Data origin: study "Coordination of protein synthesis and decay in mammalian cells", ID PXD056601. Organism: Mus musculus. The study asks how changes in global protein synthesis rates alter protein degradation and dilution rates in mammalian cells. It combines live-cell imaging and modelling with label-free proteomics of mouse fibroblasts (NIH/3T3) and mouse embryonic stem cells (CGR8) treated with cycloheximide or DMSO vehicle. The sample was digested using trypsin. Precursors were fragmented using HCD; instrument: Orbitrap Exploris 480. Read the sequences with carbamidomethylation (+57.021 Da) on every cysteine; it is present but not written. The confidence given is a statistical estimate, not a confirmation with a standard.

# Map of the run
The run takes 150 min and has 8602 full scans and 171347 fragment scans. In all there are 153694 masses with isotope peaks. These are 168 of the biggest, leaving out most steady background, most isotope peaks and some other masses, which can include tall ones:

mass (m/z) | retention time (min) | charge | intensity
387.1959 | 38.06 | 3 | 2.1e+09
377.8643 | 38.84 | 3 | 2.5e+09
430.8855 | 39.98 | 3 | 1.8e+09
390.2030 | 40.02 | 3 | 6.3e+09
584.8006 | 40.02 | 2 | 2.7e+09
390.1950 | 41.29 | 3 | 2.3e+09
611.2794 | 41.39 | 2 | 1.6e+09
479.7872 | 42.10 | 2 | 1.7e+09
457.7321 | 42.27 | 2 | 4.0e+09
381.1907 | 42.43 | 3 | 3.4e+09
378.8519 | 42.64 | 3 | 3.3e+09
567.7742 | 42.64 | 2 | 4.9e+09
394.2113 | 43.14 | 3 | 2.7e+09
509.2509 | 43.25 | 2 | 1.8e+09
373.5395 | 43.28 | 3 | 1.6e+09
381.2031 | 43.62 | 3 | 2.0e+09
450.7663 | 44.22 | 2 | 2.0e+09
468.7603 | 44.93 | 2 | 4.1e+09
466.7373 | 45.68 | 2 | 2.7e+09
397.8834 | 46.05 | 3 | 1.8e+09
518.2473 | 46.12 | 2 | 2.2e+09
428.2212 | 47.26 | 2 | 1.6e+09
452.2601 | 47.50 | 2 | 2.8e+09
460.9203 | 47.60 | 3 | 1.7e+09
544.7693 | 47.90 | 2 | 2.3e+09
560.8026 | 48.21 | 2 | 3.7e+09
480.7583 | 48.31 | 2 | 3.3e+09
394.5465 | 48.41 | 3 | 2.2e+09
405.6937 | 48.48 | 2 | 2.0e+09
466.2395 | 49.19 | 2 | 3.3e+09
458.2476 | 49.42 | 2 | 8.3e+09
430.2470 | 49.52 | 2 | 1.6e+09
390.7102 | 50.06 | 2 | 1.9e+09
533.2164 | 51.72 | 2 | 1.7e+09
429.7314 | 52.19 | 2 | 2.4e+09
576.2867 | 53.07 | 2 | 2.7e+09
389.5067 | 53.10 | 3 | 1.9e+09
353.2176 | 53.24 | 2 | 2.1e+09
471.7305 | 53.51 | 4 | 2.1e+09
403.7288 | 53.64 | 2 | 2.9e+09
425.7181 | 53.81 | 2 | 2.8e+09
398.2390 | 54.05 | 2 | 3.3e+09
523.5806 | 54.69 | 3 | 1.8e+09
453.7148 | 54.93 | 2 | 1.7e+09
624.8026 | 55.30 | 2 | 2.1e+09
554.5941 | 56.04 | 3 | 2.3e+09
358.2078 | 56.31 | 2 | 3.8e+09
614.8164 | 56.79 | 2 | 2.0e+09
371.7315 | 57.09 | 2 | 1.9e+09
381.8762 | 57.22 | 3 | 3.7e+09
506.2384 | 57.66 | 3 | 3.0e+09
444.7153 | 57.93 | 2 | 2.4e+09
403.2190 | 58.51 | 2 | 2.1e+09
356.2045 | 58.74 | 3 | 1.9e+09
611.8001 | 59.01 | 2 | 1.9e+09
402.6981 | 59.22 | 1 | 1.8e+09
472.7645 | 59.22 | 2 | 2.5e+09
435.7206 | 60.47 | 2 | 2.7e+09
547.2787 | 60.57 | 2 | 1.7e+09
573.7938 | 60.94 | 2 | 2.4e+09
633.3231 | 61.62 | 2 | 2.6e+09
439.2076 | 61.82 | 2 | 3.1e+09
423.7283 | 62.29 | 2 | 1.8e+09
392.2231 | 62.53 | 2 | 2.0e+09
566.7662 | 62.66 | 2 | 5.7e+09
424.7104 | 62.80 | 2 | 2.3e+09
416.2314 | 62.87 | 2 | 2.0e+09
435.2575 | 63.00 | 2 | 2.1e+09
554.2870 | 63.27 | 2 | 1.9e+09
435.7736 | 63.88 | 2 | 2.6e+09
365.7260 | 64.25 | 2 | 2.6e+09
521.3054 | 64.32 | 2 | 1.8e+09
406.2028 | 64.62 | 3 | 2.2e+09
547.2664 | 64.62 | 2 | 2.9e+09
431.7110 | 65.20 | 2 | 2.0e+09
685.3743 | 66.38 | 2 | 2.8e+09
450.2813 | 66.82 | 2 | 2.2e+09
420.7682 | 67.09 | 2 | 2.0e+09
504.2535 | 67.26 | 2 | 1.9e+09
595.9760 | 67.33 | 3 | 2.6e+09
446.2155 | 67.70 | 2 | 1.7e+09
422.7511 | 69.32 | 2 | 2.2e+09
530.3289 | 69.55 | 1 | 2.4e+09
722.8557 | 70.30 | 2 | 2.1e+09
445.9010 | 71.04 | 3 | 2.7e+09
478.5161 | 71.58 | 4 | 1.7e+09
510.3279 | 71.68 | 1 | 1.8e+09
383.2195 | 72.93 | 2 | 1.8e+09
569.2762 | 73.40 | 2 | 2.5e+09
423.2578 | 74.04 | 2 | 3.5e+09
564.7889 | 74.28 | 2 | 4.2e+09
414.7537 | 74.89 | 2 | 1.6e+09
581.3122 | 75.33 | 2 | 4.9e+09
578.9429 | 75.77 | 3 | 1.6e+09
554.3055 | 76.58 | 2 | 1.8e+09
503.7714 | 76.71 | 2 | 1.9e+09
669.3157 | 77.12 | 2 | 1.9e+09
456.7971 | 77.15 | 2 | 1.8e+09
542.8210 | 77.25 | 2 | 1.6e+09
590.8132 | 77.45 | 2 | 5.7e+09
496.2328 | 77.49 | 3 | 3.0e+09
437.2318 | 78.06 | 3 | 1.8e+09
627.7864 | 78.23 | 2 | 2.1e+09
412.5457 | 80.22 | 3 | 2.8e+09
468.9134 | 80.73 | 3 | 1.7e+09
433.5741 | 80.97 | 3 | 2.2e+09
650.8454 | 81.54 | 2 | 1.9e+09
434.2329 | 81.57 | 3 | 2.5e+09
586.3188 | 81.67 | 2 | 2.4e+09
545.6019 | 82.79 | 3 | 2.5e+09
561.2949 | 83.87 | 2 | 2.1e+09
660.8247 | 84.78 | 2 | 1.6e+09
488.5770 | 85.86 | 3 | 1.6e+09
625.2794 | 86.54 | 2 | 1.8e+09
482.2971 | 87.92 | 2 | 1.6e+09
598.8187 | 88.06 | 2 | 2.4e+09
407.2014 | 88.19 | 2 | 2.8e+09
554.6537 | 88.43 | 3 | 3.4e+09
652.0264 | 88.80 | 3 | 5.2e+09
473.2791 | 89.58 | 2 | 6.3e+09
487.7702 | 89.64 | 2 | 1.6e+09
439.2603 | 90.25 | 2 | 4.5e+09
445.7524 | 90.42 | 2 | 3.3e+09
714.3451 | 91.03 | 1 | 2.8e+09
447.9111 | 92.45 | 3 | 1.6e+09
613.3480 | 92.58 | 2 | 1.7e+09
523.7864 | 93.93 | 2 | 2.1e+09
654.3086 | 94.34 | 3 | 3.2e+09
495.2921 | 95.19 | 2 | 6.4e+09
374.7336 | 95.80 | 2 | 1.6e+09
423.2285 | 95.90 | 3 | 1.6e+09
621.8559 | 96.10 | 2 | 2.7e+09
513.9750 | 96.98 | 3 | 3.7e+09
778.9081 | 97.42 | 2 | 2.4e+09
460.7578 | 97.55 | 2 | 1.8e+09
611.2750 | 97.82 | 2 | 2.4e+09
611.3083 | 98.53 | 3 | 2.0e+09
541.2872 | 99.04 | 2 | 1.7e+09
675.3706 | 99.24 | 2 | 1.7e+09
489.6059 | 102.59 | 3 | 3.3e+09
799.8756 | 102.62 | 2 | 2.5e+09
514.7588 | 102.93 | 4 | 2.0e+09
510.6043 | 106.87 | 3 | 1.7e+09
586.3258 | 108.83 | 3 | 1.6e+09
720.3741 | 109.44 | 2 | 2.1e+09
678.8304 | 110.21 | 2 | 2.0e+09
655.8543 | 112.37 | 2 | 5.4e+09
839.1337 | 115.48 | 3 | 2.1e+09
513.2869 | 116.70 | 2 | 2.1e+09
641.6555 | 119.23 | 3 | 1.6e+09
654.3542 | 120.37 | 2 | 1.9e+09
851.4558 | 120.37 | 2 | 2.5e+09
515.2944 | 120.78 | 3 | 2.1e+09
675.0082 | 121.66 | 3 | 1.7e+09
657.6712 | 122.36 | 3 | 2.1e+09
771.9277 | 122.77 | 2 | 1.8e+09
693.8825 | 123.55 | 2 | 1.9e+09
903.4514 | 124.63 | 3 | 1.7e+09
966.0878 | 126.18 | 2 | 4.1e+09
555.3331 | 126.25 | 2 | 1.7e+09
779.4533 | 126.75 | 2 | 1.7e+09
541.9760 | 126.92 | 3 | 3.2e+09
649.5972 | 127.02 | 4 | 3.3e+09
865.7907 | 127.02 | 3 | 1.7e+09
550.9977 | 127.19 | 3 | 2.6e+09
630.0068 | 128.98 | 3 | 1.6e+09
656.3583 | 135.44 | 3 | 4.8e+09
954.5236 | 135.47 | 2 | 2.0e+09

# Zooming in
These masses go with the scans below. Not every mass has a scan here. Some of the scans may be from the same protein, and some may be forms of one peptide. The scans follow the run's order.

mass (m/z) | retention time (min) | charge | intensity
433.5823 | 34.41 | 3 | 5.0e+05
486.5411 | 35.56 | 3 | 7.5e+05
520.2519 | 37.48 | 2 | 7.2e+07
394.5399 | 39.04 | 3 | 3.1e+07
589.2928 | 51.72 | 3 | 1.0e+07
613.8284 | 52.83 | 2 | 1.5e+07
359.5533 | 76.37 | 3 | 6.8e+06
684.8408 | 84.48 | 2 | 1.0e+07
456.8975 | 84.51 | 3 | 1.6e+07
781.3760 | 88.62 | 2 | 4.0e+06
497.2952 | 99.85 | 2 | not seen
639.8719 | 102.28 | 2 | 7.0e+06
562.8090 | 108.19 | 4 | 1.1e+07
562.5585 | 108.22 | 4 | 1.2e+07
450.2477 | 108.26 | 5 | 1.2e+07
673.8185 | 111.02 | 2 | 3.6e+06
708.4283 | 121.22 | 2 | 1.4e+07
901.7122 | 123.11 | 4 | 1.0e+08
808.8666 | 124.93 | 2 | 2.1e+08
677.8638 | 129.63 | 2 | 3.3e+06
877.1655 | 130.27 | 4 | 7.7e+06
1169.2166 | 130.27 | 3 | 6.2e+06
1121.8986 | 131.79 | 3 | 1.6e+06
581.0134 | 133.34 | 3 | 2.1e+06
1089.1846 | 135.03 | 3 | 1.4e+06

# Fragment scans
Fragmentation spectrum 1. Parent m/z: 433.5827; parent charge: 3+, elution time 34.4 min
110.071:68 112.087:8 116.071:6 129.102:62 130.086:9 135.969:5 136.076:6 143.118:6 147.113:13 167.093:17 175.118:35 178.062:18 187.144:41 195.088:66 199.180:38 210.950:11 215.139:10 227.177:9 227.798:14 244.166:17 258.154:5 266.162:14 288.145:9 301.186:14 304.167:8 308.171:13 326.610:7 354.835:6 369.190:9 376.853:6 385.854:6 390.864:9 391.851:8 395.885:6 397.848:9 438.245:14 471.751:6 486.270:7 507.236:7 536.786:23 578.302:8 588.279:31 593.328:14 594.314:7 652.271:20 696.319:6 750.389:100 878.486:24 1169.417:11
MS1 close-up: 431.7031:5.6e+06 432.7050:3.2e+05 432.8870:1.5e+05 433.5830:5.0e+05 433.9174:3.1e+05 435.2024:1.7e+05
Plausible peptides:
- LLGHKPSQHGPK, 0.99
Annotated peaks: 147.113 -> y1, 244.166 -> y2, 301.186 -> y3, 438.245 -> y4, 750.389 -> y7, 878.486 -> y8, 536.786 -> y10^2+, 593.328 -> y11^2+, 395.885 -> y11^3+, 227.177 -> b2, 129.102 -> y1-H2O, 130.086 -> y1-NH3, 199.180 -> a2, 308.171 -> internal LGH, 110.071 -> H immonium

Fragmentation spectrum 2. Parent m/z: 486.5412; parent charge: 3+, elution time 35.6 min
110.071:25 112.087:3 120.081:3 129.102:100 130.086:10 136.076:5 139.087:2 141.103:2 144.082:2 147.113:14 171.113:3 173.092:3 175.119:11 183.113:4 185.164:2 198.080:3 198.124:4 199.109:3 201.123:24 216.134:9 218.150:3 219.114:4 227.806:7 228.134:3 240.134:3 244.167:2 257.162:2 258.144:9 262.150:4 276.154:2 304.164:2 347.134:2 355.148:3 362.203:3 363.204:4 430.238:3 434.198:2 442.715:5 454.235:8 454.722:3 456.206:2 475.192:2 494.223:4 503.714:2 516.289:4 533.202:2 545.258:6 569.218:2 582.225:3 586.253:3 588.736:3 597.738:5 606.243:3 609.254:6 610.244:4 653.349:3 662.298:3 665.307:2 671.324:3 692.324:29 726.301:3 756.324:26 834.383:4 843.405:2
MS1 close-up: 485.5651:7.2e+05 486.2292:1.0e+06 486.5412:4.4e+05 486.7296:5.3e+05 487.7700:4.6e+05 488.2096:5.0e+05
Plausible peptides: unassigned

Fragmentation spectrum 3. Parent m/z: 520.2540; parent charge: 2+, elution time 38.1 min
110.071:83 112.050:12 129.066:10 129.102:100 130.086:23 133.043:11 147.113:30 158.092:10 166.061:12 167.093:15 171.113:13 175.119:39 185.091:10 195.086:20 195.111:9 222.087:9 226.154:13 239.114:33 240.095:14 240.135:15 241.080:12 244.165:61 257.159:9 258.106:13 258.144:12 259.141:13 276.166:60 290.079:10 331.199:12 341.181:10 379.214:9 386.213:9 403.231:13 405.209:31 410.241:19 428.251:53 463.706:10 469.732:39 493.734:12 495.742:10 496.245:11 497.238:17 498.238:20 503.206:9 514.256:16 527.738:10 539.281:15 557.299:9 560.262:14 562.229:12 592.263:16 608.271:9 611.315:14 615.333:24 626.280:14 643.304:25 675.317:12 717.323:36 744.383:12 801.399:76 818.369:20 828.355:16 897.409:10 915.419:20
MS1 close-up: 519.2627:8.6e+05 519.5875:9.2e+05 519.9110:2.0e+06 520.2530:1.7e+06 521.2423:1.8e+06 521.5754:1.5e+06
Plausible peptides:
- THGEHVGFR, 0.99
Annotated peaks: 175.119 -> y1, 379.214 -> y3, 615.333 -> y5, 744.383 -> y6, 801.399 -> y7, 469.732 -> y8^2+, 239.114 -> b2, 562.229 -> b5, 158.092 -> y1-NH3, 643.304 -> b6-H2O, 110.071 -> H immonium
Likely also present: KQQQEPTCEPSPK/3 at m/z 519.58, with 147.113 -> y1, 244.165 -> y2, 257.159 -> b2, 331.199 -> y3, 428.251 -> y4, 717.323 -> y6, 818.369 -> y7, 915.419 -> y8

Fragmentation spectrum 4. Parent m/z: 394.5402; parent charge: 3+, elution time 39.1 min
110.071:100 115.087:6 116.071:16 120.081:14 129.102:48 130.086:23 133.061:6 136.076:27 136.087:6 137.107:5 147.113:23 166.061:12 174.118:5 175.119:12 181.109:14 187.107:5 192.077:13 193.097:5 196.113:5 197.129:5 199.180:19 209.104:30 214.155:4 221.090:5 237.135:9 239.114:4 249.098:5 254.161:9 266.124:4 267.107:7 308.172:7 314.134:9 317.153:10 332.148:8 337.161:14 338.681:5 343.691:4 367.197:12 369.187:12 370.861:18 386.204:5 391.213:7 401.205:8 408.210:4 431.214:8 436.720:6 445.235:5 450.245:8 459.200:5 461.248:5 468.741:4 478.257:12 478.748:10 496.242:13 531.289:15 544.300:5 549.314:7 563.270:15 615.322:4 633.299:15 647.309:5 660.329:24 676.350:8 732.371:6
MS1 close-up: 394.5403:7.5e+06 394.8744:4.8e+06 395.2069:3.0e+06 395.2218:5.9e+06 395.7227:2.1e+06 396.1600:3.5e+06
Plausible peptides:
- AHQLVHEGYK, 0.99
Annotated peaks: 147.113 -> y1, 367.197 -> y3, 496.242 -> y4, 633.299 -> y5, 317.153 -> y5^2+, 732.371 -> y6, 370.861 -> y9^3+, 209.104 -> b2, 337.161 -> b3, 450.245 -> b4, 549.314 -> b5, 343.691 -> b6^2+, 408.210 -> b7^2+, 436.720 -> b8^2+, 129.102 -> y1-H2O, 130.086 -> y1-NH3, 478.257 -> y8-H2O^2+, 478.748 -> y8-NH3^2+, 181.109 -> a2, 193.097 -> internal GY-CO, 221.090 -> internal GY, 237.135 -> internal VH, 239.114 -> internal HE-CO, 249.098 -> internal HE-H2O, 266.124 -> internal HQ, 267.107 -> internal HE, 110.071 -> H immonium, 136.076 -> Y immonium

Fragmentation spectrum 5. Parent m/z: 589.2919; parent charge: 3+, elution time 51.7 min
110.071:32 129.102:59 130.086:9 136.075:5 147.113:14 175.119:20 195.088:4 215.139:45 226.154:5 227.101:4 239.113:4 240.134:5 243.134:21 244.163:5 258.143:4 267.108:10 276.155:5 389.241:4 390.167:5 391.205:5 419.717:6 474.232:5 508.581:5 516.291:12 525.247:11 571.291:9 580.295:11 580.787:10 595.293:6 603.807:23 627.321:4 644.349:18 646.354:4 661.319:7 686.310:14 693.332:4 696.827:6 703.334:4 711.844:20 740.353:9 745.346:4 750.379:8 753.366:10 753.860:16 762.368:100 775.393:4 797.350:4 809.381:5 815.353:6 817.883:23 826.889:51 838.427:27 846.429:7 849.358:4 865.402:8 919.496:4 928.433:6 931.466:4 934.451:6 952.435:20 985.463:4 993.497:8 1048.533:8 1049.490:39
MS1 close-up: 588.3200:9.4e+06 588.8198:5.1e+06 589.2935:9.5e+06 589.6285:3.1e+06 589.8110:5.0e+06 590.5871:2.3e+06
Plausible peptides:
- LETTDRPDGHQNNLR, 0.99
Annotated peaks: 175.119 -> y1, 516.291 -> y4, 644.349 -> y5, 391.205 -> y6^2+, 838.427 -> y7, 419.717 -> y7^2+, 603.807 -> y10^2+, 661.319 -> y11^2+, 711.844 -> y12^2+, 762.368 -> y13^2+, 508.581 -> y13^3+, 826.889 -> y14^2+, 243.134 -> b2, 928.433 -> b8, 985.463 -> b9, 627.321 -> y5-NH3, 595.293 -> y10-NH3^2+, 703.334 -> y12-NH3^2+, 753.366 -> y13-H2O^2+, 753.860 -> y13-NH3^2+, 817.883 -> y14-H2O^2+, 215.139 -> a2, 195.088 -> internal GH, 474.232 -> internal TTDR, 110.071 -> H immonium

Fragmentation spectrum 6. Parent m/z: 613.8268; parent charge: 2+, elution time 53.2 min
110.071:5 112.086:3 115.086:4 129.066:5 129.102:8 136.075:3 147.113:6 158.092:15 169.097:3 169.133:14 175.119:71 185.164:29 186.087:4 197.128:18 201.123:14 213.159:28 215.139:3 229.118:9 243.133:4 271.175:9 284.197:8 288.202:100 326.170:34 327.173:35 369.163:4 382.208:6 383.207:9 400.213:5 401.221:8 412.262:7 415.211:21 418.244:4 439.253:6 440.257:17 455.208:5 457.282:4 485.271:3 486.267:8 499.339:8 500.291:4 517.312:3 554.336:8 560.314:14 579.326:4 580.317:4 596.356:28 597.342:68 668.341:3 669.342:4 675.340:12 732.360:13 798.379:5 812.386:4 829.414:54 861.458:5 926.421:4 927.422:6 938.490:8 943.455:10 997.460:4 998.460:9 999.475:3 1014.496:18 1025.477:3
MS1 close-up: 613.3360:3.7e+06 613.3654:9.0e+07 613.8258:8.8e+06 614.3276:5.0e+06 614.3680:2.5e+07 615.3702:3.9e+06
Plausible peptides:
- VLANPGN(+0.98)SQVAR, 0.98
Annotated peaks: 175.119 -> y1, 560.314 -> y5, 675.340 -> y6, 732.360 -> y7, 829.414 -> y8, 415.211 -> y8^2+, 943.455 -> y9, 1014.496 -> y10, 213.159 -> b2, 284.197 -> b3, 158.092 -> y1-NH3, 812.386 -> y8-NH3, 997.460 -> y10-NH3, 185.164 -> a2, 112.086 -> R-NH3 immonium

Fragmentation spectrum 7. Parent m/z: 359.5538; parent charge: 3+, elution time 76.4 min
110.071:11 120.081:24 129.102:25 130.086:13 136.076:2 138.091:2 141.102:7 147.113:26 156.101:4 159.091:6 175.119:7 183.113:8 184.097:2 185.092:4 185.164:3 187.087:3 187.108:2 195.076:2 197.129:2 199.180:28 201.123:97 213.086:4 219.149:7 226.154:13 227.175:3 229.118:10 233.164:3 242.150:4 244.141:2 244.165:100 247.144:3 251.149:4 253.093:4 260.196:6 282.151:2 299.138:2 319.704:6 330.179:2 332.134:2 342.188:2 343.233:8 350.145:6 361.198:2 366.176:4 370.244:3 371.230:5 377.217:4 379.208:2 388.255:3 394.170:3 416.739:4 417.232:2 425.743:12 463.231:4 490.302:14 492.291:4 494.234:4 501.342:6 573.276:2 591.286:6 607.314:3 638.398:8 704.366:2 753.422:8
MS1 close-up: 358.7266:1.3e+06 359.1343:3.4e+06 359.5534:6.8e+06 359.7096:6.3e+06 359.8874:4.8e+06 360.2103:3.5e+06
Plausible peptides:
- LLPDHLQLK, 0.99
Annotated peaks: 147.113 -> y1, 260.196 -> y2, 388.255 -> y3, 501.342 -> y4, 638.398 -> y5, 319.704 -> y5^2+, 753.422 -> y6, 377.217 -> y6^2+, 425.743 -> y7^2+, 227.175 -> b2, 129.102 -> y1-H2O, 130.086 -> y1-NH3, 370.244 -> y3-H2O, 371.230 -> y3-NH3, 416.739 -> y7-H2O^2+, 417.232 -> y7-NH3^2+, 199.180 -> a2, 350.145 -> internal PDH, 366.176 -> internal DHL, 379.208 -> internal HLQ, 463.231 -> internal LPDH, 492.291 -> internal HLQL, 494.234 -> internal DHLQ, 591.286 -> internal PDHLQ, 110.071 -> H immonium

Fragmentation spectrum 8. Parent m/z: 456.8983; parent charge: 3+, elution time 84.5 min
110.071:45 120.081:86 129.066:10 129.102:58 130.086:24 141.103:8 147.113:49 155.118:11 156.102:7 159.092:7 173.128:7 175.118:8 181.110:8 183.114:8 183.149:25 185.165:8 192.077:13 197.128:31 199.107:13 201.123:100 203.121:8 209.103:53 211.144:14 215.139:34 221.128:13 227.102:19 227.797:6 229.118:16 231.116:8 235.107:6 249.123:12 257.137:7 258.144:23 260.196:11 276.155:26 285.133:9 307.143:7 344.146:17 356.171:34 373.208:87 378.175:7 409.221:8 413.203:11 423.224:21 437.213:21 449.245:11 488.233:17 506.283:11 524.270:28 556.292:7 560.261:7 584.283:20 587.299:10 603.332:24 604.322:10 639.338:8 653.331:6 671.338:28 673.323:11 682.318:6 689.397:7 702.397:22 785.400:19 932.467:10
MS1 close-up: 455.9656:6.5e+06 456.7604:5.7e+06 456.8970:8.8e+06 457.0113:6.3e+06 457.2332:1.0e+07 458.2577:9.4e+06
Plausible peptides:
- DLAHFPTVDPEK, 0.99
Annotated peaks: 147.113 -> y1, 276.155 -> y2, 373.208 -> y3, 488.233 -> y4, 587.299 -> y5, 785.400 -> y7, 932.467 -> y8, 229.118 -> b2, 437.213 -> b4, 584.283 -> b5, 129.102 -> y1-H2O, 130.086 -> y1-NH3, 258.144 -> y2-H2O, 201.123 -> a2, 409.221 -> a4, 199.107 -> internal PT, 209.103 -> internal AH, 227.102 -> internal PE, 257.137 -> internal HF-CO, 285.133 -> internal HF, 356.171 -> internal AHF, 413.203 -> internal PTVD, 110.071 -> H immonium, 120.081 -> F immonium

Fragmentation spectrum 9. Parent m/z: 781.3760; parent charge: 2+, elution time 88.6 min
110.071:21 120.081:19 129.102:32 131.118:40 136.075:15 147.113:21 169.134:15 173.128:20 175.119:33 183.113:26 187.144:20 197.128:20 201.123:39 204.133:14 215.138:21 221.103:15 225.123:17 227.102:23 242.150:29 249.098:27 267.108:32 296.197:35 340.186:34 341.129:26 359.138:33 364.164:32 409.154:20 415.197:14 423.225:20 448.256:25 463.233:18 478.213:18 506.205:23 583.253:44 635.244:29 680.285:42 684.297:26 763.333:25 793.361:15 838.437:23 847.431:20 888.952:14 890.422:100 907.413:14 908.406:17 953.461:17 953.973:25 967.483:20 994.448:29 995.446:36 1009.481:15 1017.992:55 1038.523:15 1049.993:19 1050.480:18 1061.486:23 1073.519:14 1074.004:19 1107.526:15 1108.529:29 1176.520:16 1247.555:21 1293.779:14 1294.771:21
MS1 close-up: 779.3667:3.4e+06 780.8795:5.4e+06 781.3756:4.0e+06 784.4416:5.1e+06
Plausible peptides:
- VTLADGNPLGCVCGK as its M+1 isotope, 0.99
Annotated peaks: 147.113 -> y1, 204.133 -> y2, 364.164 -> y3, 463.233 -> y4, 680.285 -> y6, 793.361 -> y7, 890.422 -> y8, 1061.486 -> y10, 1176.520 -> y11, 1247.555 -> y12, 201.123 -> b2, 129.102 -> y1-H2O, 183.113 -> b2-H2O, 296.197 -> b3-H2O, 173.128 -> a2

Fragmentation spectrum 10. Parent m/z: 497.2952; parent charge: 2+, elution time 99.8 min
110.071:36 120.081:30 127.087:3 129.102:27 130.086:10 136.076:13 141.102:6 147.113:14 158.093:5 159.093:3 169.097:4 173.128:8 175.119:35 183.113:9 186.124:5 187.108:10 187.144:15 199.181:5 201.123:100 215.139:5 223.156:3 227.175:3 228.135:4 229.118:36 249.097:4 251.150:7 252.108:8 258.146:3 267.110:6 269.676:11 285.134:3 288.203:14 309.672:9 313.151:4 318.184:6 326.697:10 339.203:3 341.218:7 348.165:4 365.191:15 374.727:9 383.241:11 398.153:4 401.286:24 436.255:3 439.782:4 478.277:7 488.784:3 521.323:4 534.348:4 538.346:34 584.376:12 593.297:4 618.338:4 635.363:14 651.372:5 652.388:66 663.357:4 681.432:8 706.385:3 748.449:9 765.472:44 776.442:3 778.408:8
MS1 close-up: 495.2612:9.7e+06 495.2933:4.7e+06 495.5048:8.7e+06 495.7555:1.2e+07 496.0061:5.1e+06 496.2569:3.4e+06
Plausible peptides: no confident match

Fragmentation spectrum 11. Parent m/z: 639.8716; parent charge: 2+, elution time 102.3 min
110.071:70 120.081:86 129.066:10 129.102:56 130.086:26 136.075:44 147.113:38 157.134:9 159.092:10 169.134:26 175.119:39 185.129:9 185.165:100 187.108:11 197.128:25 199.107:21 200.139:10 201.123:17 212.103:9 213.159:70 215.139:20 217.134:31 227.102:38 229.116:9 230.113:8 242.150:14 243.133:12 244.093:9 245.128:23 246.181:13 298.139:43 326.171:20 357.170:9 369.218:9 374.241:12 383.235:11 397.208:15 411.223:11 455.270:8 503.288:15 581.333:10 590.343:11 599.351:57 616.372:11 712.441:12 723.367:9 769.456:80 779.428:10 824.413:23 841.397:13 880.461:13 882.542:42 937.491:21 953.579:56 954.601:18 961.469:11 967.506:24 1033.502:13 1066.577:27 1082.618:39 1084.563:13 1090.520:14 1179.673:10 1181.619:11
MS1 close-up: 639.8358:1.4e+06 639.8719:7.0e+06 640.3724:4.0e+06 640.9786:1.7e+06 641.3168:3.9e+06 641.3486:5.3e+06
Plausible peptides:
- VPEALGLPEVVR, 0.99
Annotated peaks: 175.119 -> y1, 599.351 -> y5, 712.441 -> y6, 769.456 -> y7, 882.542 -> y8, 953.579 -> y9, 1082.618 -> y10, 1179.673 -> y11, 590.343 -> y11^2+, 197.128 -> b2, 326.171 -> b3, 397.208 -> b4, 169.134 -> a2, 242.150 -> internal ALG, 298.139 -> internal PEA, 411.223 -> internal PEAL, 581.333 -> internal PEALGL

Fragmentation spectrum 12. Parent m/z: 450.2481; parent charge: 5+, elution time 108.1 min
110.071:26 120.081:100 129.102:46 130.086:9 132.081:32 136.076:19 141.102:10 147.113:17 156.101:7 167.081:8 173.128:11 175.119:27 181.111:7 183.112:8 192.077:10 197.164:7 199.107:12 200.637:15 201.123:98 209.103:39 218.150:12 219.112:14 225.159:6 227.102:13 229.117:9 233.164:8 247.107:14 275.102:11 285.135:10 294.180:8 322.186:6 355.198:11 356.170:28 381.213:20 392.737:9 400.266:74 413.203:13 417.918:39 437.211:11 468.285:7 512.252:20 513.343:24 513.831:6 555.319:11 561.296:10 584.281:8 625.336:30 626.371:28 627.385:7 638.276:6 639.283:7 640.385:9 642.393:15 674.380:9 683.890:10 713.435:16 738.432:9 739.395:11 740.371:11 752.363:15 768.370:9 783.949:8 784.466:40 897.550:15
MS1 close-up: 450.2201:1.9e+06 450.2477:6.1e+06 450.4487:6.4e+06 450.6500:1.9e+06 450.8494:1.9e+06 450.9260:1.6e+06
Against scan 8, this peptide measures about 878.53 Da heavier. Shared peaks include scan 8's b2, b4 and b5.
Plausible peptides:
- DLAHFPTVDPEKIAAEIPKR, 0.99
Annotated peaks: 175.119 -> y1, 400.266 -> y3, 200.637 -> y3^2+, 513.343 -> y4, 642.393 -> y5, 713.435 -> y6, 784.466 -> y7, 392.737 -> y7^2+, 897.550 -> y8, 626.371 -> y11^2+, 417.918 -> y11^3+, 683.890 -> y12^2+, 783.949 -> y14^2+, 555.319 -> y15^3+, 229.117 -> b2, 437.211 -> b4, 219.112 -> b4^2+, 584.281 -> b5, 201.123 -> a2, 199.107 -> internal PT, 209.103 -> internal AH, 227.102 -> internal PE, 285.135 -> internal HF, 322.186 -> internal LAH, 355.198 -> internal PEK, 356.170 -> internal AHF, 413.203 -> internal PTVD, 468.285 -> internal PEKI, 110.071 -> H immonium, 120.081 -> F immonium

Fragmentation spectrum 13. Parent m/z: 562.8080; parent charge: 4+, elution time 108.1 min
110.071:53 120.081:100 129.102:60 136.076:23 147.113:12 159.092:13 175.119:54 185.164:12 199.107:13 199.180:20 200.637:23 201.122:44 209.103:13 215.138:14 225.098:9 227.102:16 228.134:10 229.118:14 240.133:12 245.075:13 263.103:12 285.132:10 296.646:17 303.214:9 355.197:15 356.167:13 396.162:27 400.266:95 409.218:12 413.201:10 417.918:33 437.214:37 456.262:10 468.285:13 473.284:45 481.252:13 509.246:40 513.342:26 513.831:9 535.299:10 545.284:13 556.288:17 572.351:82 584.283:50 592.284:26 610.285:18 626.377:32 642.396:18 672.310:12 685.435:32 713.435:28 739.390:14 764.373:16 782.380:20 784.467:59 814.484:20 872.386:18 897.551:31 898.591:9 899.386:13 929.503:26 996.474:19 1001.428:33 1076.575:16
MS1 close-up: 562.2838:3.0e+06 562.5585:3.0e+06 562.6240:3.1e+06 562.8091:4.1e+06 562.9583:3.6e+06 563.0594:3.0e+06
Plausible peptides:
- DLAHFPTVDPEKIAAEIPKR as its M+1 isotope, 0.99
Annotated peaks: 175.119 -> y1, 303.214 -> y2, 400.266 -> y3, 200.637 -> y3^2+, 642.396 -> y5, 713.435 -> y6, 784.467 -> y7, 897.551 -> y8, 626.377 -> y11^2+, 417.918 -> y11^3+, 456.262 -> y12^3+, 229.118 -> b2, 437.214 -> b4, 584.283 -> b5, 782.380 -> b7, 996.474 -> b9, 764.373 -> b7-H2O, 201.122 -> a2, 409.218 -> a4, 556.288 -> a5, 199.107 -> internal PT, 209.103 -> internal AH, 227.102 -> internal PE, 355.197 -> internal PEK, 413.201 -> internal PTVD, 468.285 -> internal PEKI, 110.071 -> H immonium, 120.081 -> F immonium

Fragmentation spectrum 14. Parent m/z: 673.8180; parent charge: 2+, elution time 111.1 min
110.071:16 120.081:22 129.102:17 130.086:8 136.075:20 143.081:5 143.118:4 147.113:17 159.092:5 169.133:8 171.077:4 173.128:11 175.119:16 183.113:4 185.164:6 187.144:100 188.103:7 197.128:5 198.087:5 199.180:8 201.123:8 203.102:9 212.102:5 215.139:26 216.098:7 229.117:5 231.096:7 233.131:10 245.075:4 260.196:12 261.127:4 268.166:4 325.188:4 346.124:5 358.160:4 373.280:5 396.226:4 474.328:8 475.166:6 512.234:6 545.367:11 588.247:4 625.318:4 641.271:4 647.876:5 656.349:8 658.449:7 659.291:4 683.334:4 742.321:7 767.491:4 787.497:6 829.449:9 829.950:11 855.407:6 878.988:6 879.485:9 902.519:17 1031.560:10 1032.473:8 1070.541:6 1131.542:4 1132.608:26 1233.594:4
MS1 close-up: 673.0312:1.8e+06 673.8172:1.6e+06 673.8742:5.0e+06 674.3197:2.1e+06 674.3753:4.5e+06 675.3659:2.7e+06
Plausible peptides:
- NTVDSFYEMLK, 0.99
Annotated peaks: 147.113 -> y1, 260.196 -> y2, 683.334 -> y5, 1032.473 -> y8, 1131.542 -> y9, 216.098 -> b2, 129.102 -> y1-H2O, 130.086 -> y1-NH3, 198.087 -> b2-H2O, 188.103 -> a2, 120.081 -> F immonium, 136.075 -> Y immonium
Likely also present: TLTEDEIATILK/2 at m/z 673.87, with 215.139 -> b2, 373.280 -> y3, 474.328 -> y4, 545.367 -> y5, 658.449 -> y6, 787.497 -> y7, 902.519 -> y8, 1031.560 -> y9, 1132.608 -> y10

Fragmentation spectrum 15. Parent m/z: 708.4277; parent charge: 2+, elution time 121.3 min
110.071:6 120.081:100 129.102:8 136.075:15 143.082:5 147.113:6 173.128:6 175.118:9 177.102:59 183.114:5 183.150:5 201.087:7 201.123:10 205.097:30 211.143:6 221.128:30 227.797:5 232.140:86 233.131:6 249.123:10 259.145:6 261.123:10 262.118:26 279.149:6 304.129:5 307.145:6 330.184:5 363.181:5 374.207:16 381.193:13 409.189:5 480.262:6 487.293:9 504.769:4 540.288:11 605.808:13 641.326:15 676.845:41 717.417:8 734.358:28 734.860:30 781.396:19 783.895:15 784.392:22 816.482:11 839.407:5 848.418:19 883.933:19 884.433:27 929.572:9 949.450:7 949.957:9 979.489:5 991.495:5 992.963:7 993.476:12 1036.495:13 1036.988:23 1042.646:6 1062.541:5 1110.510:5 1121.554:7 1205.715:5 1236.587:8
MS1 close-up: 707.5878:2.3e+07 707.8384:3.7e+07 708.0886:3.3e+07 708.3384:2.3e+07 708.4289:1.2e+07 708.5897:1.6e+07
Plausible peptides:
- LPYLLVGDSVVLK, 0.90
Annotated peaks: 147.113 -> y1, 717.417 -> y7, 816.482 -> y8, 929.572 -> y9, 1042.646 -> y10, 1205.715 -> y11, 211.143 -> b2, 374.207 -> b3, 487.293 -> b4, 129.102 -> y1-H2O, 183.150 -> a2, 136.075 -> Y immonium

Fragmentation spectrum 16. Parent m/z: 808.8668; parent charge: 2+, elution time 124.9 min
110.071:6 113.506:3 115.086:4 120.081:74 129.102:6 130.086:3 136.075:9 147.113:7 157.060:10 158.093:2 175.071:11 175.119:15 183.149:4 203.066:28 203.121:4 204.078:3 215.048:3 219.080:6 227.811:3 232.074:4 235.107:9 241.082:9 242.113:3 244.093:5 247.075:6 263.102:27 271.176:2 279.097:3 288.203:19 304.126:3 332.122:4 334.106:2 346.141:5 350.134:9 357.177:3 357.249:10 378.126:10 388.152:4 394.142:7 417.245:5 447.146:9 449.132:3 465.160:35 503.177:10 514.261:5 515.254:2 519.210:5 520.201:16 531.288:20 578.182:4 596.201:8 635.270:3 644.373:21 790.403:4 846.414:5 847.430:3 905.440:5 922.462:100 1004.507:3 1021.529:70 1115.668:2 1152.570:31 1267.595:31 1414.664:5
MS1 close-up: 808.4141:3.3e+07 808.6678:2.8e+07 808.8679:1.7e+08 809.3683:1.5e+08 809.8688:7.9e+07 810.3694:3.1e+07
Plausible peptides:
- SDFDMVDYLNELR, 0.99
Annotated peaks: 175.119 -> y1, 288.203 -> y2, 417.245 -> y3, 531.288 -> y4, 644.373 -> y5, 922.462 -> y7, 1021.529 -> y8, 1152.570 -> y9, 1267.595 -> y10, 1414.664 -> y11, 203.066 -> b2, 350.134 -> b3, 465.160 -> b4, 596.201 -> b5, 158.093 -> y1-NH3, 271.176 -> y2-NH3, 514.261 -> y4-NH3, 790.403 -> y6-NH3, 905.440 -> y7-NH3, 1004.507 -> y8-NH3, 332.122 -> b3-H2O, 447.146 -> b4-H2O, 175.071 -> a2, 219.080 -> internal DM-CO, 235.107 -> internal DF-CO, 244.093 -> internal NE, 247.075 -> internal DM, 263.102 -> internal DF, 279.097 -> internal DY, 346.141 -> internal DMV, 357.177 -> internal LNE, 394.142 -> internal FDM, 120.081 -> F immonium, 136.075 -> Y immonium

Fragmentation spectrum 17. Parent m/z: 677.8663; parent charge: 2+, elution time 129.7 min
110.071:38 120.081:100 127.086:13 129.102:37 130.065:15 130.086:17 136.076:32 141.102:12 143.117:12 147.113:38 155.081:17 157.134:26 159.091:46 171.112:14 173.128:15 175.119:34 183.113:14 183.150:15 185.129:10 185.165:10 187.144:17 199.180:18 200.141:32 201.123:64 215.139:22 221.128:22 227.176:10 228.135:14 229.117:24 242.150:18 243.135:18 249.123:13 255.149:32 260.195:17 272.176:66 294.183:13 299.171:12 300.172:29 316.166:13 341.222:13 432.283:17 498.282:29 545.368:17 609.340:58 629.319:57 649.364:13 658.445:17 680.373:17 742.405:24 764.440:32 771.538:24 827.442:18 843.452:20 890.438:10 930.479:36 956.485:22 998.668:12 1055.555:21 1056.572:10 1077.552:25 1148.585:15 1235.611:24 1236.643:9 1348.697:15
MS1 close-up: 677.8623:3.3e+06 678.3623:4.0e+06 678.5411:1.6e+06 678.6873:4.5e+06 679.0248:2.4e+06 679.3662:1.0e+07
Plausible peptides:
- WLVEFAPAFFK, 0.90
Annotated peaks: 147.113 -> y1, 294.183 -> y2, 609.340 -> y5, 680.373 -> y6, 827.442 -> y7, 956.485 -> y8, 1055.555 -> y9, 300.172 -> b2, 129.102 -> y1-H2O, 130.086 -> y1-NH3, 272.176 -> a2, 316.166 -> internal FAP, 120.081 -> F immonium, 159.091 -> W immonium

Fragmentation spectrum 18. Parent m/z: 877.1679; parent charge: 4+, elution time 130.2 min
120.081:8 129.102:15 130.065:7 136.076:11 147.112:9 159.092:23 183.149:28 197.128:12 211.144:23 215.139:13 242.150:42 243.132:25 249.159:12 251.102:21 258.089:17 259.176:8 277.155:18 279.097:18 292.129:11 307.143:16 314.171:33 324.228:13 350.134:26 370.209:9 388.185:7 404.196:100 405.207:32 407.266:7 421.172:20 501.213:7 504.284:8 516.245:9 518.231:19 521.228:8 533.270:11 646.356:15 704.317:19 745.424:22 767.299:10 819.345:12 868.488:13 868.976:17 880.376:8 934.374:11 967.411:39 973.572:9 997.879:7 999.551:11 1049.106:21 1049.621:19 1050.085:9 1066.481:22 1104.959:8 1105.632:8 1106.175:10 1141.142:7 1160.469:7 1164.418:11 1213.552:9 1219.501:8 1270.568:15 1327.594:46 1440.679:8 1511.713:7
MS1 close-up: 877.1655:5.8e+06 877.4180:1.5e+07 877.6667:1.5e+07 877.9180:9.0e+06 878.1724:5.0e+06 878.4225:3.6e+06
Plausible peptides:
- GALQYLVPILTQTLTKQDENDDDDDWNPCK, 0.99
Annotated peaks: 147.112 -> y1, 307.143 -> y2, 404.196 -> y3, 704.317 -> y5, 819.345 -> y6, 934.374 -> y7, 1164.418 -> y9, 997.879 -> y16^2+, 1104.959 -> y18^2+, 1219.501 -> y20^2+, 242.150 -> b3, 370.209 -> b4, 533.270 -> b5, 646.356 -> b6, 745.424 -> b7, 129.102 -> y1-H2O, 501.213 -> y4-NH3, 1160.469 -> y19-NH3^2+, 516.245 -> b5-NH3, 324.228 -> internal PIL, 504.284 -> internal QYLV, 136.076 -> Y immonium, 159.092 -> W immonium

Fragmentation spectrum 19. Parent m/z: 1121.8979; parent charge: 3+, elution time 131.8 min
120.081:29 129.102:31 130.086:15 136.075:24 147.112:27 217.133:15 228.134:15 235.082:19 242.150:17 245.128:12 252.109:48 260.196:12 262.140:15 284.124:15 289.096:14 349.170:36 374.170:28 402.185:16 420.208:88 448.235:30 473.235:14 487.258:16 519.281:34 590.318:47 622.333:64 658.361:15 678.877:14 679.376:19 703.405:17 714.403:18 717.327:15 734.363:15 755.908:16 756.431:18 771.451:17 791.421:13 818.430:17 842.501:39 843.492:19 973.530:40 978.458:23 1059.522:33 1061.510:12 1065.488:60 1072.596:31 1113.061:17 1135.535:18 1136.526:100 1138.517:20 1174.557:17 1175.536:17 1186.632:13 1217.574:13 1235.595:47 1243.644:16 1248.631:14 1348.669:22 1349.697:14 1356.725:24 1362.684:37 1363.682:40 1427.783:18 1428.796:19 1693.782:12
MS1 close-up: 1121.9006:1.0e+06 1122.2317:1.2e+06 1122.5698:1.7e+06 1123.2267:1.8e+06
Plausible peptides:
- NHPVPILAMVNGLATAAGCQLVASCDIAVASDK, 0.99
Annotated peaks: 147.112 -> y1, 262.140 -> y2, 349.170 -> y3, 420.208 -> y4, 519.281 -> y5, 590.318 -> y6, 703.405 -> y7, 818.430 -> y8, 978.458 -> y9, 1065.488 -> y10, 1136.526 -> y11, 1235.595 -> y12, 1348.669 -> y13, 1693.782 -> y16, 252.109 -> b2, 448.235 -> b4, 658.361 -> b6, 771.451 -> b7, 842.501 -> b8, 973.530 -> b9, 1072.596 -> b10, 1186.632 -> b11, 1243.644 -> b12, 622.333 -> b12^2+, 1356.725 -> b13, 678.877 -> b13^2+, 1427.783 -> b14, 714.403 -> b14^2+, 129.102 -> y1-H2O, 130.086 -> y1-NH3, 1217.574 -> y12-H2O, 235.082 -> b2-NH3, 755.908 -> b15-H2O^2+, 791.421 -> b16-H2O^2+, 242.150 -> internal QL, 289.096 -> internal CQ, 679.376 -> b13^2+ isotope, 1428.796 -> b14 isotope

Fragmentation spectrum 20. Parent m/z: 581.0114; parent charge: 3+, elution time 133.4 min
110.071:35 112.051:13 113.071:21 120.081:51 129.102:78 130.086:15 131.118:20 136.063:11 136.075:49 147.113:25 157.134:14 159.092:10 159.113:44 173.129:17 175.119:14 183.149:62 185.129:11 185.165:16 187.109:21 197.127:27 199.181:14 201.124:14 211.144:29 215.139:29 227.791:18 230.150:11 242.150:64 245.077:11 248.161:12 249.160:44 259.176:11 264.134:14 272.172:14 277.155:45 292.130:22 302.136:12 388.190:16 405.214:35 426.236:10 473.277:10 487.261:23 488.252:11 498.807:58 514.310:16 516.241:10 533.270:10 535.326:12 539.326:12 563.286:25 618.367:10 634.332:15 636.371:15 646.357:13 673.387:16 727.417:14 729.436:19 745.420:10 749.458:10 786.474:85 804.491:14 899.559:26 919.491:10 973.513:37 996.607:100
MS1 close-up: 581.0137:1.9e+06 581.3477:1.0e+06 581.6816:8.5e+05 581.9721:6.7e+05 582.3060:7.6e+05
Plausible peptides:
- GALQYLVPILT(-18.01)QTLTK, 0.40
- GALQYLVPILTQT(-18.01)LTK, 0.40
Annotated peaks (top candidate): 147.113 -> y1, 248.161 -> y2, 673.387 -> y6, 786.474 -> y7, 899.559 -> y8, 996.607 -> y9, 498.807 -> y9^2+, 242.150 -> b3, 533.270 -> b5, 646.357 -> b6, 745.420 -> b7, 129.102 -> y1-H2O, 130.086 -> y1-NH3, 230.150 -> y2-H2O, 516.241 -> b5-NH3, 727.417 -> b7-H2O, 405.214 -> internal LQY, 426.236 -> internal LT(-18.01)QT, 473.277 -> internal YLVP, 535.326 -> internal PILT(-18.01)Q, 636.371 -> internal PILT(-18.01)QT, 136.075 -> Y immonium

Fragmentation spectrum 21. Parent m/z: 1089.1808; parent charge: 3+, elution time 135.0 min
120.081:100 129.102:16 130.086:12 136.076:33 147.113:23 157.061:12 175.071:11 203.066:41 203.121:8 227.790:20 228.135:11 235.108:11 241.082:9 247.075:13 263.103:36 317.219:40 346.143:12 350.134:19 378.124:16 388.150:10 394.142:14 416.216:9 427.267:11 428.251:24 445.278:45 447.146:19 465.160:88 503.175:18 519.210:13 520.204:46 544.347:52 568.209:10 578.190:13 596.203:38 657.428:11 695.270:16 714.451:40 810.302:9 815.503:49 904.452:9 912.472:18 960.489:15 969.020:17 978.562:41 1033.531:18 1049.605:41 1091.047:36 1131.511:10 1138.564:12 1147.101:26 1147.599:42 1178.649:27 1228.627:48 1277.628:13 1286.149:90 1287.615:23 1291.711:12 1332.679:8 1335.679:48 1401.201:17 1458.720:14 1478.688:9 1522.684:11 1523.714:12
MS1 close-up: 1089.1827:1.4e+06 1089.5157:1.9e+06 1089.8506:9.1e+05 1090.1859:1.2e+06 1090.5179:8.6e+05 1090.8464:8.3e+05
Against scan 16, the neutral mass is about 1648.80 Da heavier. Recurring here: scan 16's b2, b3, b4 and b5.
Plausible peptides:
- SDFDMVDYLNELRESCLEAYTGIVQGLK, 0.99
Annotated peaks: 147.113 -> y1, 317.219 -> y3, 445.278 -> y4, 544.347 -> y5, 657.428 -> y6, 714.451 -> y7, 815.503 -> y8, 978.562 -> y9, 1049.605 -> y10, 1178.649 -> y11, 1291.711 -> y12, 912.472 -> y16^2+, 969.020 -> y17^2+, 1033.531 -> y18^2+, 1147.101 -> y20^2+, 1228.627 -> y21^2+, 1286.149 -> y22^2+, 1335.679 -> y23^2+, 1401.201 -> y24^2+, 1458.720 -> y25^2+, 203.066 -> b2, 350.134 -> b3, 465.160 -> b4, 596.203 -> b5, 695.270 -> b6, 810.302 -> b7, 129.102 -> y1-H2O, 130.086 -> y1-NH3, 427.267 -> y4-H2O, 428.251 -> y4-NH3, 960.489 -> y17-NH3^2+, 1277.628 -> y22-NH3^2+, 1523.714 -> y26-NH3^2+, 447.146 -> b4-H2O, 578.190 -> b5-H2O, 175.071 -> a2, 568.209 -> a5, 228.135 -> internal LN, 235.108 -> internal AY, 247.075 -> internal DM, 263.103 -> internal DF, 346.143 -> internal DMV, 394.142 -> internal FDM, 120.081 -> F immonium, 136.076 -> Y immonium, 1147.599 -> y20^2+ isotope

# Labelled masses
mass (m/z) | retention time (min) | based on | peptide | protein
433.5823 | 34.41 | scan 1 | LLGHKPSQHGPK | Usp30
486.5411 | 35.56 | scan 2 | unknown | -
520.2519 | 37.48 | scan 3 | THGEHVGFR | Poglut2
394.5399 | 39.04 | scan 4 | AHQLVHEGYK | Ppp6c
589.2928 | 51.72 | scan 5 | LETTDRPDGHQNNLR | Kpnb1
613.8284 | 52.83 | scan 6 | VLANPGN(+0.98)SQVAR | Kpnb1
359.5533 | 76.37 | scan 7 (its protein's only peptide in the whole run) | LLPDHLQLK | Herpud2 (rests on one peptide)
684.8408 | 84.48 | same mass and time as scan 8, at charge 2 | DLAHFPTVDPEK | Poglut2
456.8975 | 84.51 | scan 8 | DLAHFPTVDPEK | Poglut2
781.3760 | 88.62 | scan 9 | VTLADGNPLGCVCGK as its M+1 isotope | Itprip
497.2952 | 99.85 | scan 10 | unknown | -
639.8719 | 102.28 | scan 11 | VPEALGLPEVVR | Itprip
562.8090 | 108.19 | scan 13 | DLAHFPTVDPEKIAAEIPKR as its M+1 isotope | Poglut2
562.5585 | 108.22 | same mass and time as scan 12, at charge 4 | DLAHFPTVDPEKIAAEIPKR | Poglut2
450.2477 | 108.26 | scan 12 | DLAHFPTVDPEKIAAEIPKR | Poglut2
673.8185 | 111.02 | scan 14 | NTVDSFYEMLK | Itprip
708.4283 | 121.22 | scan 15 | LPYLLVGDSVVLK | Poglut2
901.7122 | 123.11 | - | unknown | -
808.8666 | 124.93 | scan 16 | SDFDMVDYLNELR | Kpnb1
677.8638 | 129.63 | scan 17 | WLVEFAPAFFK | Dhx8
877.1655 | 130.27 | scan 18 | GALQYLVPILTQTLTKQDENDDDDDWNPCK | Kpnb1
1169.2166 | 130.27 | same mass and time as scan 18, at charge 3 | GALQYLVPILTQTLTKQDENDDDDDWNPCK | Kpnb1
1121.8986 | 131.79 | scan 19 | NHPVPILAMVNGLATAAGCQLVASCDIAVASDK | Echdc3
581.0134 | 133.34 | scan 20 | GALQYLVPILT(-18.01)QTLTK (site uncertain) | Kpnb1
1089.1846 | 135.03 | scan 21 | SDFDMVDYLNELRESCLEAYTGIVQGLK | Kpnb1

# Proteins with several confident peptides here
- Scans 3, 8, 12, 13 and 15: 4 peptides of Protein O-glucosyltransferase 2 (Poglut2, Q9JHP7). These scans cover residues 163-182, 203-211 and 377-389 of its 502 residues.
- Scans 5, 6, 16, 18, 20 and 21: 6 peptides of Importin subunit beta-1 (Kpnb1, P70168). These scans cover residues 43-54, 317-346, 511-525 and 750-777 of its 876 residues.
- Scans 9, 11 and 14: 3 peptides of Inositol 1,4,5-trisphosphate receptor-interacting protein (Itprip, Q3TNL8). These scans cover residues 244-258, 487-498 and 518-528 of its 555 residues.